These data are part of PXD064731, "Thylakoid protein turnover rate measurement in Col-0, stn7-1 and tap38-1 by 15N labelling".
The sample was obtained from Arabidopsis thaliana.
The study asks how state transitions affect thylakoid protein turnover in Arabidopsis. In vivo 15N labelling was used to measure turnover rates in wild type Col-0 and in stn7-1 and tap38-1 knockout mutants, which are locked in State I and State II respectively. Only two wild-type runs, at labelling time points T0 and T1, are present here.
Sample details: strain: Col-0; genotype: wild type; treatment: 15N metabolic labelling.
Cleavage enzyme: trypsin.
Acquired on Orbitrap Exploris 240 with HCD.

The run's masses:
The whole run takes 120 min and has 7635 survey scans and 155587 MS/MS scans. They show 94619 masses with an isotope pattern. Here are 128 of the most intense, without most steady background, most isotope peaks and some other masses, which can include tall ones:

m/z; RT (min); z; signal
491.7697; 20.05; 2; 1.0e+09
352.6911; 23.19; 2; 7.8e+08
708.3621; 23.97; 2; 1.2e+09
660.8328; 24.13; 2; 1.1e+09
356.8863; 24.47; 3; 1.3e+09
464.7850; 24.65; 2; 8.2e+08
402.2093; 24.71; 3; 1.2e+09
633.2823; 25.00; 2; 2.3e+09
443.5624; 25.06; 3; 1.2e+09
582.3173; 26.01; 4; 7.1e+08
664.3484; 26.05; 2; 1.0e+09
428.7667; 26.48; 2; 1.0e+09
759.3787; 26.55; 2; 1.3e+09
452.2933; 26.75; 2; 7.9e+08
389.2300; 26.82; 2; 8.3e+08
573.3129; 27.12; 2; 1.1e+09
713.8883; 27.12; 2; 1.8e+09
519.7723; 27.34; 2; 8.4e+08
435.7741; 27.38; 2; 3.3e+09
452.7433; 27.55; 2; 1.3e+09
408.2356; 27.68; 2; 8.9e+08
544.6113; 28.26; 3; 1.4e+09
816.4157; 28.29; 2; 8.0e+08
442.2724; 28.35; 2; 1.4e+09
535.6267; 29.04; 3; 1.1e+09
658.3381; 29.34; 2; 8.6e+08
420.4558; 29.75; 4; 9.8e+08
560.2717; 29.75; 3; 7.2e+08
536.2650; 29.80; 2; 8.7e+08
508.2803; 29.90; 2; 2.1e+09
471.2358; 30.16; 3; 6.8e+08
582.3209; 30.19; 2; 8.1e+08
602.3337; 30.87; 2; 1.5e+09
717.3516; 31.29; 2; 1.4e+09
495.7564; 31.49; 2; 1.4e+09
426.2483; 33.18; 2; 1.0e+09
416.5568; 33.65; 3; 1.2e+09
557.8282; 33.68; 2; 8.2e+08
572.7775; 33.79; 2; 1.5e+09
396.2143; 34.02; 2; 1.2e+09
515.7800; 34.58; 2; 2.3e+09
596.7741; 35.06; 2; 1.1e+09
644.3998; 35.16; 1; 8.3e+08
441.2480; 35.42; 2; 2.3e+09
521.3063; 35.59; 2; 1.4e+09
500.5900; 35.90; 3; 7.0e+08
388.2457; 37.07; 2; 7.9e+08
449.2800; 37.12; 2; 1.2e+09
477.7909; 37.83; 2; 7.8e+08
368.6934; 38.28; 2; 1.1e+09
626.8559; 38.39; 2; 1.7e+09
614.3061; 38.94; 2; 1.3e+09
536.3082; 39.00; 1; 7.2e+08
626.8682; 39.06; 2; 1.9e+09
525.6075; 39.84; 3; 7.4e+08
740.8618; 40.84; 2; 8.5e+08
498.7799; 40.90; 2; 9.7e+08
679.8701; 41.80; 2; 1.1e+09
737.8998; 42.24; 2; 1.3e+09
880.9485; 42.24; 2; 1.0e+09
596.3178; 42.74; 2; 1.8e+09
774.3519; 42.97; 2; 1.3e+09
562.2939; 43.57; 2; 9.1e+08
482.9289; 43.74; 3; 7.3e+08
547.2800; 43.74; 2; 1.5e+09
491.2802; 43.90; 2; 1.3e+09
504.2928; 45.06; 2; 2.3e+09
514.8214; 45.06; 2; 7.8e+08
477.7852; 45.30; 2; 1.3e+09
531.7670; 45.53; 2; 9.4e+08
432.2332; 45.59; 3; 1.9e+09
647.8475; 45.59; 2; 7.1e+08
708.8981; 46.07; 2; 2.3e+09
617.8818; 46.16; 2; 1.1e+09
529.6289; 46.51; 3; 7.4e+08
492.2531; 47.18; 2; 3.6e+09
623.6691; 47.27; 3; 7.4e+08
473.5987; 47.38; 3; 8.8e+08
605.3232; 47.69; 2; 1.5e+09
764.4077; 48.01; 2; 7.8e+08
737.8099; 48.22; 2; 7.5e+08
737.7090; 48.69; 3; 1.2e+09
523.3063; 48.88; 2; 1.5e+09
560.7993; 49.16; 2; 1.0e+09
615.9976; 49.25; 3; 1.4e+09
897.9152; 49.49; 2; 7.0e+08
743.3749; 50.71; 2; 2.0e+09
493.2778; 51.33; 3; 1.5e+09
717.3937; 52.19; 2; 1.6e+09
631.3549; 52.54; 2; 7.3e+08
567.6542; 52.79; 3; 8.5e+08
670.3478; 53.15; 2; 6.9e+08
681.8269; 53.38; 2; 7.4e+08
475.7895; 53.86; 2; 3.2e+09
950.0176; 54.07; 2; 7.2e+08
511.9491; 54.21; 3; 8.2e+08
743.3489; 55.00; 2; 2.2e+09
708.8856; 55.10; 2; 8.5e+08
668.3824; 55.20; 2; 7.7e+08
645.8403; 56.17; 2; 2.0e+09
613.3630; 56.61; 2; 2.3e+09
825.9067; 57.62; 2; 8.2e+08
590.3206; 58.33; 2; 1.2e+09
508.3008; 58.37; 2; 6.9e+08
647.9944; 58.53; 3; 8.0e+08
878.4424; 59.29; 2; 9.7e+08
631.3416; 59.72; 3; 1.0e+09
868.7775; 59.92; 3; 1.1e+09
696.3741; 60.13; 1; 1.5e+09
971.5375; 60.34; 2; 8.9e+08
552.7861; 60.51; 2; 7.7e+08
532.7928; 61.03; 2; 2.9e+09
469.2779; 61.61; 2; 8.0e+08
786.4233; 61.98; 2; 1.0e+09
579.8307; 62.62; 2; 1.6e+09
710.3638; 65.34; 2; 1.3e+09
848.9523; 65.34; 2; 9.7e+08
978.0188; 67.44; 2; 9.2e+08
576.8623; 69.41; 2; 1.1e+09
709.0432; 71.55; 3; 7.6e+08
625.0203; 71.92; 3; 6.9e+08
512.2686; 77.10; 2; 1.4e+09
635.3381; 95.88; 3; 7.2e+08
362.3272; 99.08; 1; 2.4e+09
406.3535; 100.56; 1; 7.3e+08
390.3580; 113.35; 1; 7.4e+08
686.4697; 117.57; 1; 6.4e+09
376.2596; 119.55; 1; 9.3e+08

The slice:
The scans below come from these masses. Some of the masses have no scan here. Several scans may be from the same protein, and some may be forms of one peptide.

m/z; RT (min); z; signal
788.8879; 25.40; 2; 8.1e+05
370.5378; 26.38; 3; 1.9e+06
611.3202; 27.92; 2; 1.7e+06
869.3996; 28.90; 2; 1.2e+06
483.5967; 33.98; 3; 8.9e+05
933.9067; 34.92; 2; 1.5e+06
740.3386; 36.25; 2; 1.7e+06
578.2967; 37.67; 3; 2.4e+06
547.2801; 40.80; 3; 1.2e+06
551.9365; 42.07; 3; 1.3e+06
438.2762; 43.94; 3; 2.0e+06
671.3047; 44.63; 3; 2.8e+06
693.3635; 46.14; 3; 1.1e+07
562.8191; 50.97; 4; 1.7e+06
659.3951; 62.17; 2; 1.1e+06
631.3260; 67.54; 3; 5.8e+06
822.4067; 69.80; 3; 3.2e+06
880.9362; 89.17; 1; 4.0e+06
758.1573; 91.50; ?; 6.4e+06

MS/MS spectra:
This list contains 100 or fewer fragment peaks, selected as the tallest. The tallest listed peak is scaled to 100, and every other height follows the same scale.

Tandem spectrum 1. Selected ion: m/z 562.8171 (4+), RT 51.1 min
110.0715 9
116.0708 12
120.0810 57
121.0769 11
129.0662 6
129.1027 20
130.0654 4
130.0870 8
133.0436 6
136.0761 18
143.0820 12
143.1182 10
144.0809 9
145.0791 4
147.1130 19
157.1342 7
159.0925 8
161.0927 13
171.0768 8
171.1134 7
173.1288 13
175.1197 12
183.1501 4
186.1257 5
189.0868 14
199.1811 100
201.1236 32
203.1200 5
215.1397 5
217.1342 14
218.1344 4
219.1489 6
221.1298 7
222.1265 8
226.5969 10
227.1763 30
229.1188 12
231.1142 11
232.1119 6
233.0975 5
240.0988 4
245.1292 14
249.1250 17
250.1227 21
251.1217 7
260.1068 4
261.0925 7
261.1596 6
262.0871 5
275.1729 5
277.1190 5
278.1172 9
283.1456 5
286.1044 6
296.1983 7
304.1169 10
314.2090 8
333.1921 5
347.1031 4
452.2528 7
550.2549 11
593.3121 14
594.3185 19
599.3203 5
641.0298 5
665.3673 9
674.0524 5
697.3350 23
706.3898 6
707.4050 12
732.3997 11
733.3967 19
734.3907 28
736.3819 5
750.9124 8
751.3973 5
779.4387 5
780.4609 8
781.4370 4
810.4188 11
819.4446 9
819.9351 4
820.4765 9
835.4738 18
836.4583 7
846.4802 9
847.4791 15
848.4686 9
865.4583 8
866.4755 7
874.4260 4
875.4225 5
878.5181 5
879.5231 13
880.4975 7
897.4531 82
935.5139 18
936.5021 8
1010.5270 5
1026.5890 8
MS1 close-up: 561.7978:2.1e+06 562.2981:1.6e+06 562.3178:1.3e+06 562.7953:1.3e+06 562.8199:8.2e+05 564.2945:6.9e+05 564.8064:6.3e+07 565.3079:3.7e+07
Plausible peptides:
  DLVAIVHSSLLGTSRPTPTQR | probable, 90%
Marked peaks: 110.0715 [H immonium]; 175.1197 [y1]; 201.1236 [a2]; 229.1188 [b2]; 641.0298 [y18^3+]; 674.0524 [y19^3+]; 707.4050 [y13^2+]; 750.9124 [y14^2+]; 819.4446 [y15^2+]; 835.4738 [b8]

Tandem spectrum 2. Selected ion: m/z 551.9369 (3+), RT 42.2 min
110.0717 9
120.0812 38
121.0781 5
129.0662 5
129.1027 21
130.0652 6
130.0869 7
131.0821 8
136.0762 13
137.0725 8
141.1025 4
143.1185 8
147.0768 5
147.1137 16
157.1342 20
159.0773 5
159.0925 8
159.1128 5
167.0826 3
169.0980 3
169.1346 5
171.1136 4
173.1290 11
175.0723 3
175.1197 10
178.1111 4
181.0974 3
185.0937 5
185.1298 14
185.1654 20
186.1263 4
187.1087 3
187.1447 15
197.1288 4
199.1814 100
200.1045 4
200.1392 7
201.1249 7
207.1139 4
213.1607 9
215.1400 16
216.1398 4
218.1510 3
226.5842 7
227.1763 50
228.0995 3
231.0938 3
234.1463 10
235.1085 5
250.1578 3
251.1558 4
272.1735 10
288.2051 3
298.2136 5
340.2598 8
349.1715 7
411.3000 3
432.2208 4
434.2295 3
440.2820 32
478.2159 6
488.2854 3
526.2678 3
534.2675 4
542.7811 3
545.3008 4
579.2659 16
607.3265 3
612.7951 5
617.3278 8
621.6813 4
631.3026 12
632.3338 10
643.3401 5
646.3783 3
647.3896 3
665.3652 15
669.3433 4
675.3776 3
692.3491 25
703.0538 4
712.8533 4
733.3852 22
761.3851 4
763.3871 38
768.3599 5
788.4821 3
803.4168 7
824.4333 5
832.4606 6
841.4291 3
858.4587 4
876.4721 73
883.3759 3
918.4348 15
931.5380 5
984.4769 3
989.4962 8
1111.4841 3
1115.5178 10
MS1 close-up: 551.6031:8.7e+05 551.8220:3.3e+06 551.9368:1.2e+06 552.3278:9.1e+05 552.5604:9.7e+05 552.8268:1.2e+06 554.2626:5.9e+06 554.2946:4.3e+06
Plausible peptides:
  MPSLLDIDHPC[Carbamidomethyl]AQR isolated at M+1 | probable, 85%
  anything else | outside chance, 15%
Marked peaks: 110.0717 [H immonium]; 175.1197 [y1]; 612.7951 [y10^2+]; 631.3026 [y5]; 669.3433 [y11^2+]; 712.8533 [y12^2+]; 761.3851 [y13^2+]; 768.3599 [y6]; 883.3759 [y7]; 1111.4841 [y9]

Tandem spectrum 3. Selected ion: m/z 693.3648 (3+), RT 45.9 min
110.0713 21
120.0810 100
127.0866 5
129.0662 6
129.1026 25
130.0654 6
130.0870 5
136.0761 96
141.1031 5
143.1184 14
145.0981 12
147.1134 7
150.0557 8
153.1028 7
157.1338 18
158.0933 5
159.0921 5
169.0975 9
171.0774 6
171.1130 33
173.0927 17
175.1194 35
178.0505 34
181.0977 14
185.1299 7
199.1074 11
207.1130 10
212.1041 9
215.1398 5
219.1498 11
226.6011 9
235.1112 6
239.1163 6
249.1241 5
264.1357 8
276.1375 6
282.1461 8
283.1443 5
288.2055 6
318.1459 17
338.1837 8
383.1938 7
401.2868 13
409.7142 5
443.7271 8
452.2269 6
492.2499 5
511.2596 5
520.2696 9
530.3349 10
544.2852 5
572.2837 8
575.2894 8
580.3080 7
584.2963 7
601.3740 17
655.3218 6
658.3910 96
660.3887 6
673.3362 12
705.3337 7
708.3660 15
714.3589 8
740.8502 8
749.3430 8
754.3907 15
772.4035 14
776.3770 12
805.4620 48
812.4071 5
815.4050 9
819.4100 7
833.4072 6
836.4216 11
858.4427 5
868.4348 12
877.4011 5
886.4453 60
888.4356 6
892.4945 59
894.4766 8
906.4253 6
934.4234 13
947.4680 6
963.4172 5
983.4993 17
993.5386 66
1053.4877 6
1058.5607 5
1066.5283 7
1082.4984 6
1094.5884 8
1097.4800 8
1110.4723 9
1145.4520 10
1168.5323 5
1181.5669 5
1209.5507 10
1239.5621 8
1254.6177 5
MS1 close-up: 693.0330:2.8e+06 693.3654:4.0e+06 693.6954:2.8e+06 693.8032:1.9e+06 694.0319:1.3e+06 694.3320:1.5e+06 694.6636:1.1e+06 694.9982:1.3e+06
Plausible peptides:
  ATYVHTVNPTTSFGAELIR isolated at M+1 | probable, 90%
  ALGTALAAGIADFHQDVHDR | outside chance, 5%
The evidence is split between these peptides.
Marked peaks for the first candidate: 110.0713 [H immonium]; 120.0810 [F immonium]; 129.0662 [internal GA]; 136.0761 [Y immonium]; 145.0981 [a2]; 158.0933 [y1-17]; 171.1130 [internal PT-28]; 173.0927 [b2]; 175.1194 [y1]; 181.0977 [internal PT-18]; 199.1074 [internal PT]; 207.1130 [internal SF-28]; 212.1041 [internal NP]; 235.1112 [internal SF]; 239.1163 [internal HT]; 276.1375 [internal FGA]; 288.2055 [y2]; 318.1459 [b3-18]; 338.1837 [internal VHT]; 401.2868 [y3]; 443.7271 [b8^2+]; 452.2269 [internal HTVN]; 492.2499 [b9^2+]; 530.3349 [y4]; 572.2837 [b5]; 584.2963 [b11-18^2+]; 601.3740 [y5]; 655.3218 [b6-18]; 658.3910 [y6]; 673.3362 [b6]; 754.3907 [b7-18]; 772.4035 [b7]; 805.4620 [y7]; 868.4348 [b8-18]; 886.4453 [b8]; 892.4945 [y8]; 983.4993 [b9]; 993.5386 [y9]; 1066.5283 [b10-18]; 1094.5884 [y10]; 1254.6177 [b12-18]

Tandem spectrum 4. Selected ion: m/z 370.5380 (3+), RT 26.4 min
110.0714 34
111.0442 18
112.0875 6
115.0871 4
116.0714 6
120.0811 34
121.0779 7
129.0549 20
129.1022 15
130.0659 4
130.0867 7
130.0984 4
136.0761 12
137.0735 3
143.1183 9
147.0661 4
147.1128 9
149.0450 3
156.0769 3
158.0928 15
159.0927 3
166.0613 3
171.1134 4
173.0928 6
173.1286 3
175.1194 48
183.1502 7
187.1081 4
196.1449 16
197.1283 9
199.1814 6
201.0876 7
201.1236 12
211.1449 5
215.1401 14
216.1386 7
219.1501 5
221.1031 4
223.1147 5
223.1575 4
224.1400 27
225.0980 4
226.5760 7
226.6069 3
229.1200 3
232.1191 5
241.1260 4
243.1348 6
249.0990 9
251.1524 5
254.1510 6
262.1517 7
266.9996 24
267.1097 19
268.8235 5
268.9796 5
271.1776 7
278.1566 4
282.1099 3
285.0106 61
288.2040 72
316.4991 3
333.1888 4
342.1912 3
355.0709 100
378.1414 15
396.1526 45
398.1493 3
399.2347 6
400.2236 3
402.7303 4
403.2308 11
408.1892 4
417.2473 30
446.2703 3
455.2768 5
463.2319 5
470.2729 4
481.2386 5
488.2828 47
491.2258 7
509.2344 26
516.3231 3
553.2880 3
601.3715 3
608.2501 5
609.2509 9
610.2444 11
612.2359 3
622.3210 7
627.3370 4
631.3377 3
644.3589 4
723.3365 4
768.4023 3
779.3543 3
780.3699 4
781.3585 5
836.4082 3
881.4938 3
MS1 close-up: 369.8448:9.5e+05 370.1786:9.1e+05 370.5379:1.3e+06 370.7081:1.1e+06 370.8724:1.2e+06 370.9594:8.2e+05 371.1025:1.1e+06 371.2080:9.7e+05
Plausible peptides:
  EHEILAEIR | secure, 99%
Marked peaks: 110.0714 [H immonium]; 112.0875 [R-17 immonium]; 158.0928 [y1-17]; 175.1194 [y1]; 249.0990 [b2-18]; 267.1097 [b2]; 271.1776 [y2-17]; 288.2040 [y2]; 378.1414 [b3-18]; 396.1526 [b3]; 399.2347 [y3-18]; 400.2236 [y3-17]; 417.2473 [y3]; 470.2729 [y4-18]; 481.2386 [a4]; 488.2828 [y4]; 491.2258 [b4-18]; 509.2344 [b4]; 601.3715 [y5]; 622.3210 [b5]

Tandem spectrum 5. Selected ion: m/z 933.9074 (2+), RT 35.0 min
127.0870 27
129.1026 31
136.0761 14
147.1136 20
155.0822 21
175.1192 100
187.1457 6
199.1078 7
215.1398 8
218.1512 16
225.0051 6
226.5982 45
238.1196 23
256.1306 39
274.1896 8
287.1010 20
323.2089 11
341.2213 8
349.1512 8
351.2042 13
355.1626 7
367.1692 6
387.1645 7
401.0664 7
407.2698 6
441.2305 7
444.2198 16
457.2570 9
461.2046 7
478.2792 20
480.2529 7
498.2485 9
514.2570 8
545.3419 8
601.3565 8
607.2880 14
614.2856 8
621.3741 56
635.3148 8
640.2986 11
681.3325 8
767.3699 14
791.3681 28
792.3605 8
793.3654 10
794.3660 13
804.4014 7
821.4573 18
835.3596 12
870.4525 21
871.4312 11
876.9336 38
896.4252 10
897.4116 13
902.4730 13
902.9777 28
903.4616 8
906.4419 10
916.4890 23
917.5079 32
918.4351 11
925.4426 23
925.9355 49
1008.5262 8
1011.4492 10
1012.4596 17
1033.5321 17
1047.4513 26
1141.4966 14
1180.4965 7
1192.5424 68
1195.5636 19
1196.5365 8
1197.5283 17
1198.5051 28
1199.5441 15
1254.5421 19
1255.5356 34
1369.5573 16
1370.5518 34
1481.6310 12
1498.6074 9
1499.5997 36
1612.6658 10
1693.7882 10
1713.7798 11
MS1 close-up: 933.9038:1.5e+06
Plausible peptides:
  GPTLEDGGEDESSDGFVR | secure, 99%
Marked peaks: 127.0870 [a2]; 155.0822 [b2]; 175.1192 [y1]; 238.1196 [b3-18]; 256.1306 [b3]; 274.1896 [y2]; 351.2042 [b4-18]; 478.2792 [y4]; 480.2529 [b5-18]; 498.2485 [b5]; 767.3699 [y7]; 896.4252 [y8]; 1011.4492 [y9]; 1180.4965 [y11-17]; 1197.5283 [y11]; 1254.5421 [y12]; 1369.5573 [y13]; 1498.6074 [y14]

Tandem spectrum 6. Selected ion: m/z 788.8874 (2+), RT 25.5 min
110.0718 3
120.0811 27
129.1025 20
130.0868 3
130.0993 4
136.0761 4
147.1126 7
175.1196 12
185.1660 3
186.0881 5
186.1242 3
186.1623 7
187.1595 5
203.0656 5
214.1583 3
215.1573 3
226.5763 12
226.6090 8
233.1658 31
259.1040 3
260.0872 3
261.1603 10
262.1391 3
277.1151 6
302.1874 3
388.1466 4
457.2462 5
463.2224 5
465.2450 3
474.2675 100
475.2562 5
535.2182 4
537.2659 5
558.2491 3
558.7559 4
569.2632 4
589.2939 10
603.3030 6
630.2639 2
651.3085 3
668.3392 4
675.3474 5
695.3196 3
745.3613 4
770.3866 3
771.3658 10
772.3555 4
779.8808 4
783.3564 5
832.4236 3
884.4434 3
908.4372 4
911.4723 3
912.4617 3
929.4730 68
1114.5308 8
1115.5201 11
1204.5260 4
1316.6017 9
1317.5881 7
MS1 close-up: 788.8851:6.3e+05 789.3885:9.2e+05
Plausible peptides:
  FLSDGQPGTAQNVDK | secure, 99%
Marked peaks: 120.0811 [F immonium]; 129.1025 [y1-18]; 130.0868 [y1-17]; 147.1126 [y1]; 233.1658 [a2]; 260.0872 [internal SDG]; 261.1603 [b2]; 262.1391 [y2]; 388.1466 [internal SDGQ]; 457.2462 [y4-18]; 463.2224 [b4]; 465.2450 [y9^2+]; 475.2562 [y4]; 603.3030 [y5]; 745.3613 [b7]; 779.8808 [p-18^2+]; 832.4236 [y8]; 911.4723 [y9-18]; 929.4730 [y9]; 1114.5308 [y11]; 1316.6017 [y13]

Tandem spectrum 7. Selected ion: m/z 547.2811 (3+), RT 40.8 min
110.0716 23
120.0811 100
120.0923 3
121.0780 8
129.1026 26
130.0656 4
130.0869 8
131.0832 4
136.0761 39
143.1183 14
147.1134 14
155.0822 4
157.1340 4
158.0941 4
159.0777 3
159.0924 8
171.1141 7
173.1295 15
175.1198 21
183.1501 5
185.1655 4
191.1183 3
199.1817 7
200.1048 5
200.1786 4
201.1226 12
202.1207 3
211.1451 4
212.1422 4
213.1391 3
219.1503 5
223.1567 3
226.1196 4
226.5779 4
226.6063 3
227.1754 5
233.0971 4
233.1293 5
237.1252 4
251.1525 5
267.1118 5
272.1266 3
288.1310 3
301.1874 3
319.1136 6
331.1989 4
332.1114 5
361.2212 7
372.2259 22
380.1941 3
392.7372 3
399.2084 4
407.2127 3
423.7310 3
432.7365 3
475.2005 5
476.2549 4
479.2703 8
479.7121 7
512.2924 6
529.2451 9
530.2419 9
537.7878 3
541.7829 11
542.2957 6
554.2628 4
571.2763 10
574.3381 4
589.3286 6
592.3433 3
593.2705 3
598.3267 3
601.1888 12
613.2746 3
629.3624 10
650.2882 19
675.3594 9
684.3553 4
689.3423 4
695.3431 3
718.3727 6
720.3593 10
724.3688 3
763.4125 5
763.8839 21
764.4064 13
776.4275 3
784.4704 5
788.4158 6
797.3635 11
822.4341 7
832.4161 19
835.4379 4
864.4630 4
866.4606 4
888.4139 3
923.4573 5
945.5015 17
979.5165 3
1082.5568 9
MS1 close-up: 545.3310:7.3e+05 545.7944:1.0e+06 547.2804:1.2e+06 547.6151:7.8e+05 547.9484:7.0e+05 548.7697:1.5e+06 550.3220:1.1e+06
Plausible peptides:
  LSDELHLNEIDSVR | secure, 99%
Marked peaks: 110.0716 [H immonium]; 158.0941 [y1-17]; 173.1295 [a2]; 175.1198 [y1]; 201.1226 [b2]; 332.1114 [internal SDE]; 361.2212 [y3]; 380.1941 [internal ELH]; 476.2549 [y4]; 541.7829 [y9^2+]; 589.3286 [y5]; 598.3267 [y10^2+]; 695.3431 [b6]; 718.3727 [y6]; 720.3593 [y12^2+]; 724.3688 [b13-18^2+]; 763.8839 [y13^2+]; 832.4161 [y7]; 945.5015 [y8]; 1082.5568 [y9]

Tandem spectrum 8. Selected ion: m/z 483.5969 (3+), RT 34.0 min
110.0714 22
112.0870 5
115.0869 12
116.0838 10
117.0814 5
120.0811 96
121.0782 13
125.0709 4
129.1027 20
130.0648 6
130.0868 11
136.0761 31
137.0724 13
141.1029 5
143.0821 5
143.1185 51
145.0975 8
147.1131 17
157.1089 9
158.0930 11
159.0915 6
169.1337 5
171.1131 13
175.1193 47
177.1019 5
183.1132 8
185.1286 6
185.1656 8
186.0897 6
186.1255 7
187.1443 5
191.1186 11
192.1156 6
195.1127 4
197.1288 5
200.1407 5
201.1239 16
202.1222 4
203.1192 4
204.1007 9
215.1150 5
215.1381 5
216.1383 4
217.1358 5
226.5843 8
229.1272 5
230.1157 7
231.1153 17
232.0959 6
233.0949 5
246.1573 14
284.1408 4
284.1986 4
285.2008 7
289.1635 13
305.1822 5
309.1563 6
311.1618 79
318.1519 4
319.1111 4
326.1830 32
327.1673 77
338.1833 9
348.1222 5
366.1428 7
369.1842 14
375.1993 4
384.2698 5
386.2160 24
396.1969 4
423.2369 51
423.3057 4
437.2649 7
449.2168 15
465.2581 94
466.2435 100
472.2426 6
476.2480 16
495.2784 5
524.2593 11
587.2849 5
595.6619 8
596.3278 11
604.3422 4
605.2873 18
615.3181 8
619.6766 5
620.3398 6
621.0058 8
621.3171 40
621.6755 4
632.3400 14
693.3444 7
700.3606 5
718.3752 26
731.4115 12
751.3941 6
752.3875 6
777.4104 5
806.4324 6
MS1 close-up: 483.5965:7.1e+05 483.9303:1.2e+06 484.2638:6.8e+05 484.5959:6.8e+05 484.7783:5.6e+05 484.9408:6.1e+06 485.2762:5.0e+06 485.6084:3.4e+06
Plausible peptides:
  KLDQFVLETEAR | secure, 99%
Marked peaks: 112.0870 [R-17 immonium]; 120.0811 [F immonium]; 157.1089 [y1-18]; 158.0930 [y1-17]; 175.1193 [y1]; 229.1272 [y2-17]; 230.1157 [y4-17^2+]; 246.1573 [y2]; 375.1993 [y3]; 476.2480 [y4]; 587.2849 [y5-18]; 605.2873 [y5]; 615.3181 [b5-17]; 632.3400 [b5]; 700.3606 [y6-18]; 718.3752 [y6]; 731.4115 [b6]

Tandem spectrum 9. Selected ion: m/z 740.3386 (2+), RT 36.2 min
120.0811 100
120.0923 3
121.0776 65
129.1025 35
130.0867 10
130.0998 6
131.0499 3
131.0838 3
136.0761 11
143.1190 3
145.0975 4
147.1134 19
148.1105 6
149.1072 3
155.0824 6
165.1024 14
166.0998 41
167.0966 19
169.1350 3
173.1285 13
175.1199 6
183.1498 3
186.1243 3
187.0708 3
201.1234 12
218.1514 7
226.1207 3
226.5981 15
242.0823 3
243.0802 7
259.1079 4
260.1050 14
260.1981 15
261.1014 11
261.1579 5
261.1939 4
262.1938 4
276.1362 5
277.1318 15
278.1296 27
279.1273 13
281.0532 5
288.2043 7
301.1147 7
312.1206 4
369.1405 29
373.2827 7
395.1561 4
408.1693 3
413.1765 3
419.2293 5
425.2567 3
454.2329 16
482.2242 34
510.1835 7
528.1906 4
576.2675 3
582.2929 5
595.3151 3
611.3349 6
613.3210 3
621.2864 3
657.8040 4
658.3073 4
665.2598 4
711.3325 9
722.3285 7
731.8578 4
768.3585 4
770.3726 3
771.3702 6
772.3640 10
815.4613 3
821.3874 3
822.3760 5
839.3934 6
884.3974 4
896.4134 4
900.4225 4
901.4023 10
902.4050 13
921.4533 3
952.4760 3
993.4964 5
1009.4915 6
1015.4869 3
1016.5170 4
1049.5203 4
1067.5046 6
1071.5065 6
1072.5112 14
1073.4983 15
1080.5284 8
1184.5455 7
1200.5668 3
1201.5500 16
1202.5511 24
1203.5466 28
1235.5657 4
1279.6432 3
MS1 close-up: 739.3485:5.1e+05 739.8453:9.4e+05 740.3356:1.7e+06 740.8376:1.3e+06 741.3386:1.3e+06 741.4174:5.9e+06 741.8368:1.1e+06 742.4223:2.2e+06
Plausible peptides:
  [Gln->pyro-Glu]-QEATDLQEYSNAK | probable, 90%
Marked peaks: 129.1025 [y1-18]; 130.0867 [y1-17]; 136.0761 [Y immonium]; 147.1134 [y1]; 201.1234 [y2-17]; 218.1514 [y2]; 312.1206 [b3]; 395.1561 [b4-18]; 419.2293 [y4]; 510.1835 [b5-18]; 528.1906 [b5]; 576.2675 [y10-17^2+]; 582.2929 [y5]; 711.3325 [y6]; 821.3874 [y7-18]; 822.3760 [y7-17]; 839.3934 [y7]; 952.4760 [y8]; 1067.5046 [y9]

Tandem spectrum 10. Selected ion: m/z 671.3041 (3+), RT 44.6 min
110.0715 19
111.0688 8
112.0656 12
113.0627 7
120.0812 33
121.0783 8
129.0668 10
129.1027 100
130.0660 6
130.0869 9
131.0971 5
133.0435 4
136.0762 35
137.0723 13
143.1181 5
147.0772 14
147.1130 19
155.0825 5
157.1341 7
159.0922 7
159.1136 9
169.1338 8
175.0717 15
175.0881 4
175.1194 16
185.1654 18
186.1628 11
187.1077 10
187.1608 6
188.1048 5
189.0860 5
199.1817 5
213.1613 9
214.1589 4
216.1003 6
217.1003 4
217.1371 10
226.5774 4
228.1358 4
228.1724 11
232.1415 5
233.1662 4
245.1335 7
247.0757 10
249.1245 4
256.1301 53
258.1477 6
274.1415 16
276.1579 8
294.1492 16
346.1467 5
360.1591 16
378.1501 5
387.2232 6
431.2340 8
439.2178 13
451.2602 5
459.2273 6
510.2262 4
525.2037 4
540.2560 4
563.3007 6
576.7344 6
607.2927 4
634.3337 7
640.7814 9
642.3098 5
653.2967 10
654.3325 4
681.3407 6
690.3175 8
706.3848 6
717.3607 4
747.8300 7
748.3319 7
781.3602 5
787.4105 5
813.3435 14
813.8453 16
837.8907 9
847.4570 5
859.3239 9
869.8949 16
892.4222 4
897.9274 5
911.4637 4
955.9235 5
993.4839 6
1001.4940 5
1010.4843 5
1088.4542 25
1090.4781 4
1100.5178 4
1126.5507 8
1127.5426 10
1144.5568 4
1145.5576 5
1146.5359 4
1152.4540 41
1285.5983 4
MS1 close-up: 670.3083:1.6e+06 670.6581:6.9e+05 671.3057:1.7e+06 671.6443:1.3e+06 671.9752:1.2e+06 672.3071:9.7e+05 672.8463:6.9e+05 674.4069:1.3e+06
Plausible peptides:
  SSVLMDVKPWDDETDM[Oxidation]K | secure, 99%
Marked peaks: 129.1027 [y1-18]; 130.0869 [y1-17]; 147.0772 [a2]; 147.1130 [y1]; 159.0922 [W immonium]; 175.0717 [b2]; 256.1301 [b3-18]; 274.1415 [b3]; 294.1492 [y2]; 346.1467 [internal MDV]; 360.1591 [internal LMD]; 387.2232 [b4]; 431.2340 [internal SVLM]; 459.2273 [internal VLMD]; 510.2262 [y4]; 563.3007 [b10-18^2+]; 576.7344 [y9^2+]; 640.7814 [y10^2+]; 690.3175 [y11^2+]; 747.8300 [y12^2+]; 748.3319 [y12^2+ isotope]; 813.3435 [y13^2+]; 813.8453 [y13^2+ isotope]; 837.8907 [y14-64^2+]; 869.8949 [y14^2+]; 1088.4542 [y9-64]; 1126.5507 [b10-17]; 1152.4540 [y9]

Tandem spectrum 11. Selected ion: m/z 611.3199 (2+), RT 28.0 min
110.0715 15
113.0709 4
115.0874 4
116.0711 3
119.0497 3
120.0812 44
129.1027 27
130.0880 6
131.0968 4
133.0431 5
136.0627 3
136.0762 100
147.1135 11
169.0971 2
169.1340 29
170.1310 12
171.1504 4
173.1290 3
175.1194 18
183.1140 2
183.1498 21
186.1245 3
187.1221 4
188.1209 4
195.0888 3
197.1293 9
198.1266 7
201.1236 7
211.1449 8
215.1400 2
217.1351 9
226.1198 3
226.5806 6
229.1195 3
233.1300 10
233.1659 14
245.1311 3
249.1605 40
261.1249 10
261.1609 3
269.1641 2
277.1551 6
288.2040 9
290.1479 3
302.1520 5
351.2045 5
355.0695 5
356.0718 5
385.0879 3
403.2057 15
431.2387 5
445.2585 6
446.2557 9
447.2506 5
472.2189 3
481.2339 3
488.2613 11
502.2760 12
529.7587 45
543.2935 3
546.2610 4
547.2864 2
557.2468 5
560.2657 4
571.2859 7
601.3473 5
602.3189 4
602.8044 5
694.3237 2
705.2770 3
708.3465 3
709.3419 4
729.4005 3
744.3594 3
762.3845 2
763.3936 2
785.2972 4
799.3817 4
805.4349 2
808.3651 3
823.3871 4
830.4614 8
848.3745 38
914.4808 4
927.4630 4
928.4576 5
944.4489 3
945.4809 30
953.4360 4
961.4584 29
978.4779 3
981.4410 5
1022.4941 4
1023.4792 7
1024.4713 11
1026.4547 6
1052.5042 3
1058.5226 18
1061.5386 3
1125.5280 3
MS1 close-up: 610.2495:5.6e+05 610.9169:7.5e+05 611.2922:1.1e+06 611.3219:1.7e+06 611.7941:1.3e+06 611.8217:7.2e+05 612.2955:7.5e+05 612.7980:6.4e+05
Plausible peptides:
  YLDTQIHGFK | secure, 99%
Marked peaks: 110.0715 [H immonium]; 120.0812 [F immonium]; 129.1027 [y1-18]; 130.0880 [y1-17]; 136.0762 [Y immonium]; 147.1135 [y1]; 249.1605 [a2]; 277.1551 [b2]; 351.2045 [y3]; 488.2613 [y4]; 529.7587 [b9-17^2+]; 601.3473 [y5]; 602.3189 [p-18^2+]; 602.8044 [p-17^2+]; 729.4005 [y6]; 830.4614 [y7]; 927.4630 [y8-18]; 928.4576 [b8]; 945.4809 [y8]

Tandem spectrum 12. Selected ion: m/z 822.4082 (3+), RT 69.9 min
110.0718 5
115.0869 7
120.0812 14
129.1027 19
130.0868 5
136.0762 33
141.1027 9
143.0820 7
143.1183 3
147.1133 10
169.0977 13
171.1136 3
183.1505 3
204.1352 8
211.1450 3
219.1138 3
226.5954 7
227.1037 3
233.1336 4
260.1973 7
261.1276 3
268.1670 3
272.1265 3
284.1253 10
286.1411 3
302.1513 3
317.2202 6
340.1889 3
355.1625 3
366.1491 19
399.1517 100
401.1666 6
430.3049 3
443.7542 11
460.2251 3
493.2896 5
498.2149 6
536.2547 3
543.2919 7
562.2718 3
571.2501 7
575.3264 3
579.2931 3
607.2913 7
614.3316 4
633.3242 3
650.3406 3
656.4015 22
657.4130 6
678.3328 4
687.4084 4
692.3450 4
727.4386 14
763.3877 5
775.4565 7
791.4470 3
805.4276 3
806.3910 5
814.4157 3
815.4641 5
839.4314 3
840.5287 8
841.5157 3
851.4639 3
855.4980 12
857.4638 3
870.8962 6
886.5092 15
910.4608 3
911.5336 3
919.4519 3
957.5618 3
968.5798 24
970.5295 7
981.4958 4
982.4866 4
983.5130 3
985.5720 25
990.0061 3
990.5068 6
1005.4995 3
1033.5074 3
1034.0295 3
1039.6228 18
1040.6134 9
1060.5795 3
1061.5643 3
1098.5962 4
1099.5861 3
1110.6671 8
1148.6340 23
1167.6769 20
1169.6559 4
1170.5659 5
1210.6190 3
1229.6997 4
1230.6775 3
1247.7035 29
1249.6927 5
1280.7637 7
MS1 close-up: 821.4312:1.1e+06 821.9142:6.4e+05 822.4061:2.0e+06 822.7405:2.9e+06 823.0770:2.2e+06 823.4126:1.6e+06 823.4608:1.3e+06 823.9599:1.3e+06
Plausible peptides:
  AAEESPSDVKEIVEAFASTEDLK | probable, 90%
Marked peaks: 115.0869 [a2]; 120.0812 [F immonium]; 129.1027 [y1-18]; 130.0868 [y1-17]; 143.0820 [b2]; 147.1133 [y1]; 260.1973 [y2]; 272.1265 [b3]; 401.1666 [b4]; 678.3328 [b13^2+]; 692.3450 [y6]; 763.3877 [y7]; 910.4608 [y8]; 981.4958 [y9]

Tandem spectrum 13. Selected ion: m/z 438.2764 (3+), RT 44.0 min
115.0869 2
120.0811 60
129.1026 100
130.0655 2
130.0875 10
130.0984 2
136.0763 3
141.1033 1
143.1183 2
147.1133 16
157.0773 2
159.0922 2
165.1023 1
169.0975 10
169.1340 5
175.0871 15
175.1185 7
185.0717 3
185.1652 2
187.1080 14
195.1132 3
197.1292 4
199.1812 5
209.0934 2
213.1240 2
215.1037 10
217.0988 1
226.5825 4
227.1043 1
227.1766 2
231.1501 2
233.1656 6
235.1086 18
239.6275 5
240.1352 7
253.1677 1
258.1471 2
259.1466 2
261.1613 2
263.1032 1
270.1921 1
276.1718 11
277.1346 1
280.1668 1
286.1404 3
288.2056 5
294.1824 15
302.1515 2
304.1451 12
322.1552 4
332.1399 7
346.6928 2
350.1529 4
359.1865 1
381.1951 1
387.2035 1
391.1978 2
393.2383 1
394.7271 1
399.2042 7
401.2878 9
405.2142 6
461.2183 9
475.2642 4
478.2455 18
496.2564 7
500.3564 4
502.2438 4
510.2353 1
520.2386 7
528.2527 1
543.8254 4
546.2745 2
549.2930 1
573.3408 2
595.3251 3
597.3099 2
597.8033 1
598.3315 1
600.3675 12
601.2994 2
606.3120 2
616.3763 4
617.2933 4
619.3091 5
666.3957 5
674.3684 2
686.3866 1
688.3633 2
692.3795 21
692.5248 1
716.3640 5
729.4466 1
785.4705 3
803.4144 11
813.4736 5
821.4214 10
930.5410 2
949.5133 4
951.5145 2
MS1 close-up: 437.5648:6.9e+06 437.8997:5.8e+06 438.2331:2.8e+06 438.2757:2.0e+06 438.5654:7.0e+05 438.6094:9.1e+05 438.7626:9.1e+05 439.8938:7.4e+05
Plausible peptides:
  ILRPEGFVIIR | secure, 99%
Marked peaks: 120.0811 [F immonium]; 175.1185 [y1]; 199.1812 [a2]; 227.1766 [b2]; 270.1921 [y2-18]; 288.2056 [y2]; 401.2878 [y3]; 500.3564 [y4]; 543.8254 [y9^2+]; 600.3675 [y10^2+]; 666.3957 [b6]; 930.5410 [y8]

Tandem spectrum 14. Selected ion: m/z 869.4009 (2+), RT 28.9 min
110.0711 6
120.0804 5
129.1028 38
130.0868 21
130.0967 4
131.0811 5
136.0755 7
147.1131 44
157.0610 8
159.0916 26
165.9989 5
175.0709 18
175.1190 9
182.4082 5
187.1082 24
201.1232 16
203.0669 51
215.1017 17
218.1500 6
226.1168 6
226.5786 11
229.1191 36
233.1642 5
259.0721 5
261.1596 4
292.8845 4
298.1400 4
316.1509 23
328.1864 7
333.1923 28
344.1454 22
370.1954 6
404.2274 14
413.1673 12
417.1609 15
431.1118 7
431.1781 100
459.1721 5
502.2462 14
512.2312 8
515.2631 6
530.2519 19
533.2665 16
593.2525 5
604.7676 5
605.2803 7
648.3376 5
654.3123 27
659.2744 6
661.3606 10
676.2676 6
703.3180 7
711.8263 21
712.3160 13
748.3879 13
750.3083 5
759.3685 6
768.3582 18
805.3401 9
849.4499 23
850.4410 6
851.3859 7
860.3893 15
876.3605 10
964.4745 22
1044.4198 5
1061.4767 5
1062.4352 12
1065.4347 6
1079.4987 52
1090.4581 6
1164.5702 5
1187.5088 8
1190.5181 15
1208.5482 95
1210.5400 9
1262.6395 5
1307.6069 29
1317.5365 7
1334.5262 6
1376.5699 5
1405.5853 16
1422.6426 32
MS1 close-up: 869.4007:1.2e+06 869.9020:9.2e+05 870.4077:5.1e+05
Plausible peptides:
  SDIDVEDDTSKEAWK | secure, 99%
Marked peaks: 129.1028 [y1-18]; 130.0868 [y1-17]; 147.1131 [y1]; 159.0916 [W immonium]; 175.0709 [a2]; 187.1082 [internal DV-28]; 201.1232 [internal DI-28]; 203.0669 [b2]; 215.1017 [internal DV]; 229.1191 [internal DI]; 298.1400 [b3-18]; 316.1509 [b3]; 328.1864 [internal IDV]; 333.1923 [y2]; 344.1454 [internal DID]; 404.2274 [y3]; 413.1673 [b4-18]; 431.1781 [b4]; 459.1721 [internal DVED]; 512.2312 [b5-18]; 515.2631 [y4-18]; 530.2519 [b5]; 533.2665 [y4]; 604.7676 [y10^2+]; 654.3123 [y11^2+]; 659.2744 [b12-17^2+]; 661.3606 [y5]; 703.3180 [y12-17^2+]; 711.8263 [y12^2+]; 748.3879 [y6]; 759.3685 [y13-18^2+]; 768.3582 [y13^2+]; 849.4499 [y7]; 860.3893 [p-18^2+]; 964.4745 [y8]; 1061.4767 [y9-18]; 1079.4987 [y9]; 1187.5088 [b11-18]; 1190.5181 [y10-18]; 1208.5482 [y10]; 1307.6069 [y11]; 1317.5365 [b12-17]; 1405.5853 [b13]; 1422.6426 [y12]

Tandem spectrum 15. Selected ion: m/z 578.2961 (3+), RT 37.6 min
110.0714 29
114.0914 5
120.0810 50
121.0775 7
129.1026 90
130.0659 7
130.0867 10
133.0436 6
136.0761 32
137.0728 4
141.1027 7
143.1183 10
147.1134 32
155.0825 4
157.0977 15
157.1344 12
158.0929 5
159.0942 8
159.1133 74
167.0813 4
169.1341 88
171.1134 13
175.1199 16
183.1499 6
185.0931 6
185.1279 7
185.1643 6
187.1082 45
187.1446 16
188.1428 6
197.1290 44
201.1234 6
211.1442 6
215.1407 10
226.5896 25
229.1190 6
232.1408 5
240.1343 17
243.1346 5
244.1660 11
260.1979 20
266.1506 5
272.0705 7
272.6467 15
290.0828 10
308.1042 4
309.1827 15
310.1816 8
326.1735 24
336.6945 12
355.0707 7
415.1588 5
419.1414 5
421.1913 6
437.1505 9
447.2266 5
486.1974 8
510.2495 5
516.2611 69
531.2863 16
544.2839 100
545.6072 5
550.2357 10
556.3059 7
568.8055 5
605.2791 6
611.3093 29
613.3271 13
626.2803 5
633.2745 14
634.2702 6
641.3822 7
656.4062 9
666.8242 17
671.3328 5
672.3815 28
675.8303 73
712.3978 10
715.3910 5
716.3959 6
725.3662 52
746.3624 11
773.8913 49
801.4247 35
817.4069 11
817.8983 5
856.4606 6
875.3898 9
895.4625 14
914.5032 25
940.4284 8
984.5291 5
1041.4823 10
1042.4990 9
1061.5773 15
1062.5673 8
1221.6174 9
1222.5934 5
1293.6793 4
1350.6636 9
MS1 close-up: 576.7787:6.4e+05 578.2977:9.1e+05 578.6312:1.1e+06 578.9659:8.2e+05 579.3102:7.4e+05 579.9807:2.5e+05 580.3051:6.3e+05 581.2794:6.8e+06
Plausible peptides:
  VSPVEC[Carbamidomethyl]FLEKPNTGR | secure, 99%
Marked peaks: 120.0810 [F immonium]; 133.0436 [C(cam) immonium]; 157.0977 [internal SP-28]; 158.0929 [y1-17]; 159.1133 [a2]; 167.0813 [internal SP-18]; 169.1341 [internal PV-28]; 175.1199 [y1]; 185.0931 [internal SP]; 187.1082 [b2]; 197.1290 [internal PV]; 201.1234 [internal VE-28]; 215.1407 [internal LE-28]; 229.1190 [internal VE]; 232.1408 [y2]; 243.1346 [internal LE]; 266.1506 [b3-18]; 272.0705 [internal EC[Carbamidomethyl]-18]; 272.6467 [y5^2+]; 290.0828 [internal EC[Carbamidomethyl]]; 326.1735 [internal PVE]; 336.6945 [y6^2+]; 419.1414 [internal EC[Carbamidomethyl]F-18]; 421.1913 [internal C[Carbamidomethyl]FL]; 437.1505 [internal EC[Carbamidomethyl]F]; 516.2611 [y13^3+]; 544.2839 [y5]; 550.2357 [internal EC[Carbamidomethyl]FL]; 611.3093 [y10^2+]; 633.2745 [internal PVEC[Carbamidomethyl]F]; 666.8242 [y11-18^2+]; 672.3815 [y6]; 675.8303 [y11^2+]; 725.3662 [y12^2+]; 746.3624 [internal PVEC[Carbamidomethyl]FL]; 773.8913 [y13^2+]; 801.4247 [y7]; 817.4069 [y14^2+]; 914.5032 [y8]; 1061.5773 [y9]; 1221.6174 [y10]; 1350.6636 [y11]

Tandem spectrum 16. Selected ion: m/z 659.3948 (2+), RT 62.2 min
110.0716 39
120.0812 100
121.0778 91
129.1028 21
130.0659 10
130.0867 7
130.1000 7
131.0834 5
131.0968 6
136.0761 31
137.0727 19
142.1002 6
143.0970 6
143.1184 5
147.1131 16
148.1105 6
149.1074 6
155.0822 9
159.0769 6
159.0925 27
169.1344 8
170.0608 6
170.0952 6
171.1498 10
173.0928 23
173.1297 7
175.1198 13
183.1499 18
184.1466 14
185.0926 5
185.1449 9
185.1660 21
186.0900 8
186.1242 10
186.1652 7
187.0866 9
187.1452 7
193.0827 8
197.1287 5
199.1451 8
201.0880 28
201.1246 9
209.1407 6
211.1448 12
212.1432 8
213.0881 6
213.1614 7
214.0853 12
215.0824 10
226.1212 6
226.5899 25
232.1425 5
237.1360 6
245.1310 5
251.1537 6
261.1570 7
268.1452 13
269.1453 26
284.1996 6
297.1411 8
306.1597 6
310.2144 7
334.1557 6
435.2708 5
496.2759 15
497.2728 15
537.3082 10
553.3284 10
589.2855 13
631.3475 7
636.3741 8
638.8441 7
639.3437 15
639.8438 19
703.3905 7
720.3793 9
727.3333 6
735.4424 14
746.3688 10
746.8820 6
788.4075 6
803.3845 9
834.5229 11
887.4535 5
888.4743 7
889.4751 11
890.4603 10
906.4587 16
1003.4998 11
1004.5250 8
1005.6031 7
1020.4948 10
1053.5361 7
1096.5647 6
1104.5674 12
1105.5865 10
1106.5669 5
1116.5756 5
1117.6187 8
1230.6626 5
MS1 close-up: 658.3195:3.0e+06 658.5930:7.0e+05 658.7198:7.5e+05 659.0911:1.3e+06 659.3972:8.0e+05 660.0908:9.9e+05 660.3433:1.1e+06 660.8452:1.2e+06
Plausible peptides:
  AELGLVVVYLNK | probable, 90%
Marked peaks: 129.1028 [y1-18]; 130.0867 [y1-17]; 136.0761 [Y immonium]; 147.1131 [y1]; 173.0928 [a2]; 201.0880 [b2]; 261.1570 [y2]; 537.3082 [y4]; 636.3741 [y5]; 735.4424 [y6]

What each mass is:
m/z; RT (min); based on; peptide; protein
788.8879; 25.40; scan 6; FLSDGQPGTAQNVDK; PEX11C
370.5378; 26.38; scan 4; EHEILAEIR; KIN14A (or a close relative)
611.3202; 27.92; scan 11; YLDTQIHGFK; KIN14A
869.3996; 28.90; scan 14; SDIDVEDDTSKEAWK; FAX3
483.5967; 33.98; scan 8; KLDQFVLETEAR; KIN14A
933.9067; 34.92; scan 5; GPTLEDGGEDESSDGFVR; FAX3
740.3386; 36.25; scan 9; [Gln->pyro-Glu]-QEATDLQEYSNAK; KIN14A (or a close relative)
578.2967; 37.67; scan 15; VSPVEC[Carbamidomethyl]FLEKPNTGR; KIN14A
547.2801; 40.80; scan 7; LSDELHLNEIDSVR; NUP205
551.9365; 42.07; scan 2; MPSLLDIDHPC[Carbamidomethyl]AQR isolated at M+1; KIN14A
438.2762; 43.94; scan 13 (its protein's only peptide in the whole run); ILRPEGFVIIR; At5g14430 (rests on one peptide)
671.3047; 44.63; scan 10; SSVLMDVKPWDDETDM[Oxidation]K; At5g19510
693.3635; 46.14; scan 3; ATYVHTVNPTTSFGAELIR isolated at M+1; VDAC4
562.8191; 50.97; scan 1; DLVAIVHSSLLGTSRPTPTQR; NUP205
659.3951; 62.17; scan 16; AELGLVVVYLNK; PEX11C
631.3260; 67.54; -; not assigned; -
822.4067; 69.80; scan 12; AAEESPSDVKEIVEAFASTEDLK; FAX3
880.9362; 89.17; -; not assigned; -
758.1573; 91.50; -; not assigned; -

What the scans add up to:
- Scans 1 and 7: 2 peptides of Nuclear pore complex protein NUP205 (NUP205, F4KBW6). These scans cover residues 6-26 and 83-96 of its 1838 residues.
- Scans 2, 4, 8, 9, 11 and 15: 6 peptides of Kinesin-like protein KIN-14A (KIN14A, Q9LX99). These scans cover residues 81-93, 110-121, 766-774, 818-832, 849-858 and 1108-1121 of its 1273 residues. 2 of the peptides could also come from a close relative.
- Scans 5, 12 and 14: 3 peptides of Protein FATTY ACID EXPORT 3, chloroplastic (FAX3, Q9ZVH7). These scans cover residues 93-107, 175-197 and 315-332 of its 335 residues.
- Scans 6 and 16: 2 peptides of Peroxisomal membrane protein 11C (PEX11C, Q9LQ73). These scans cover residues 9-20 and 37-51 of its 235 residues.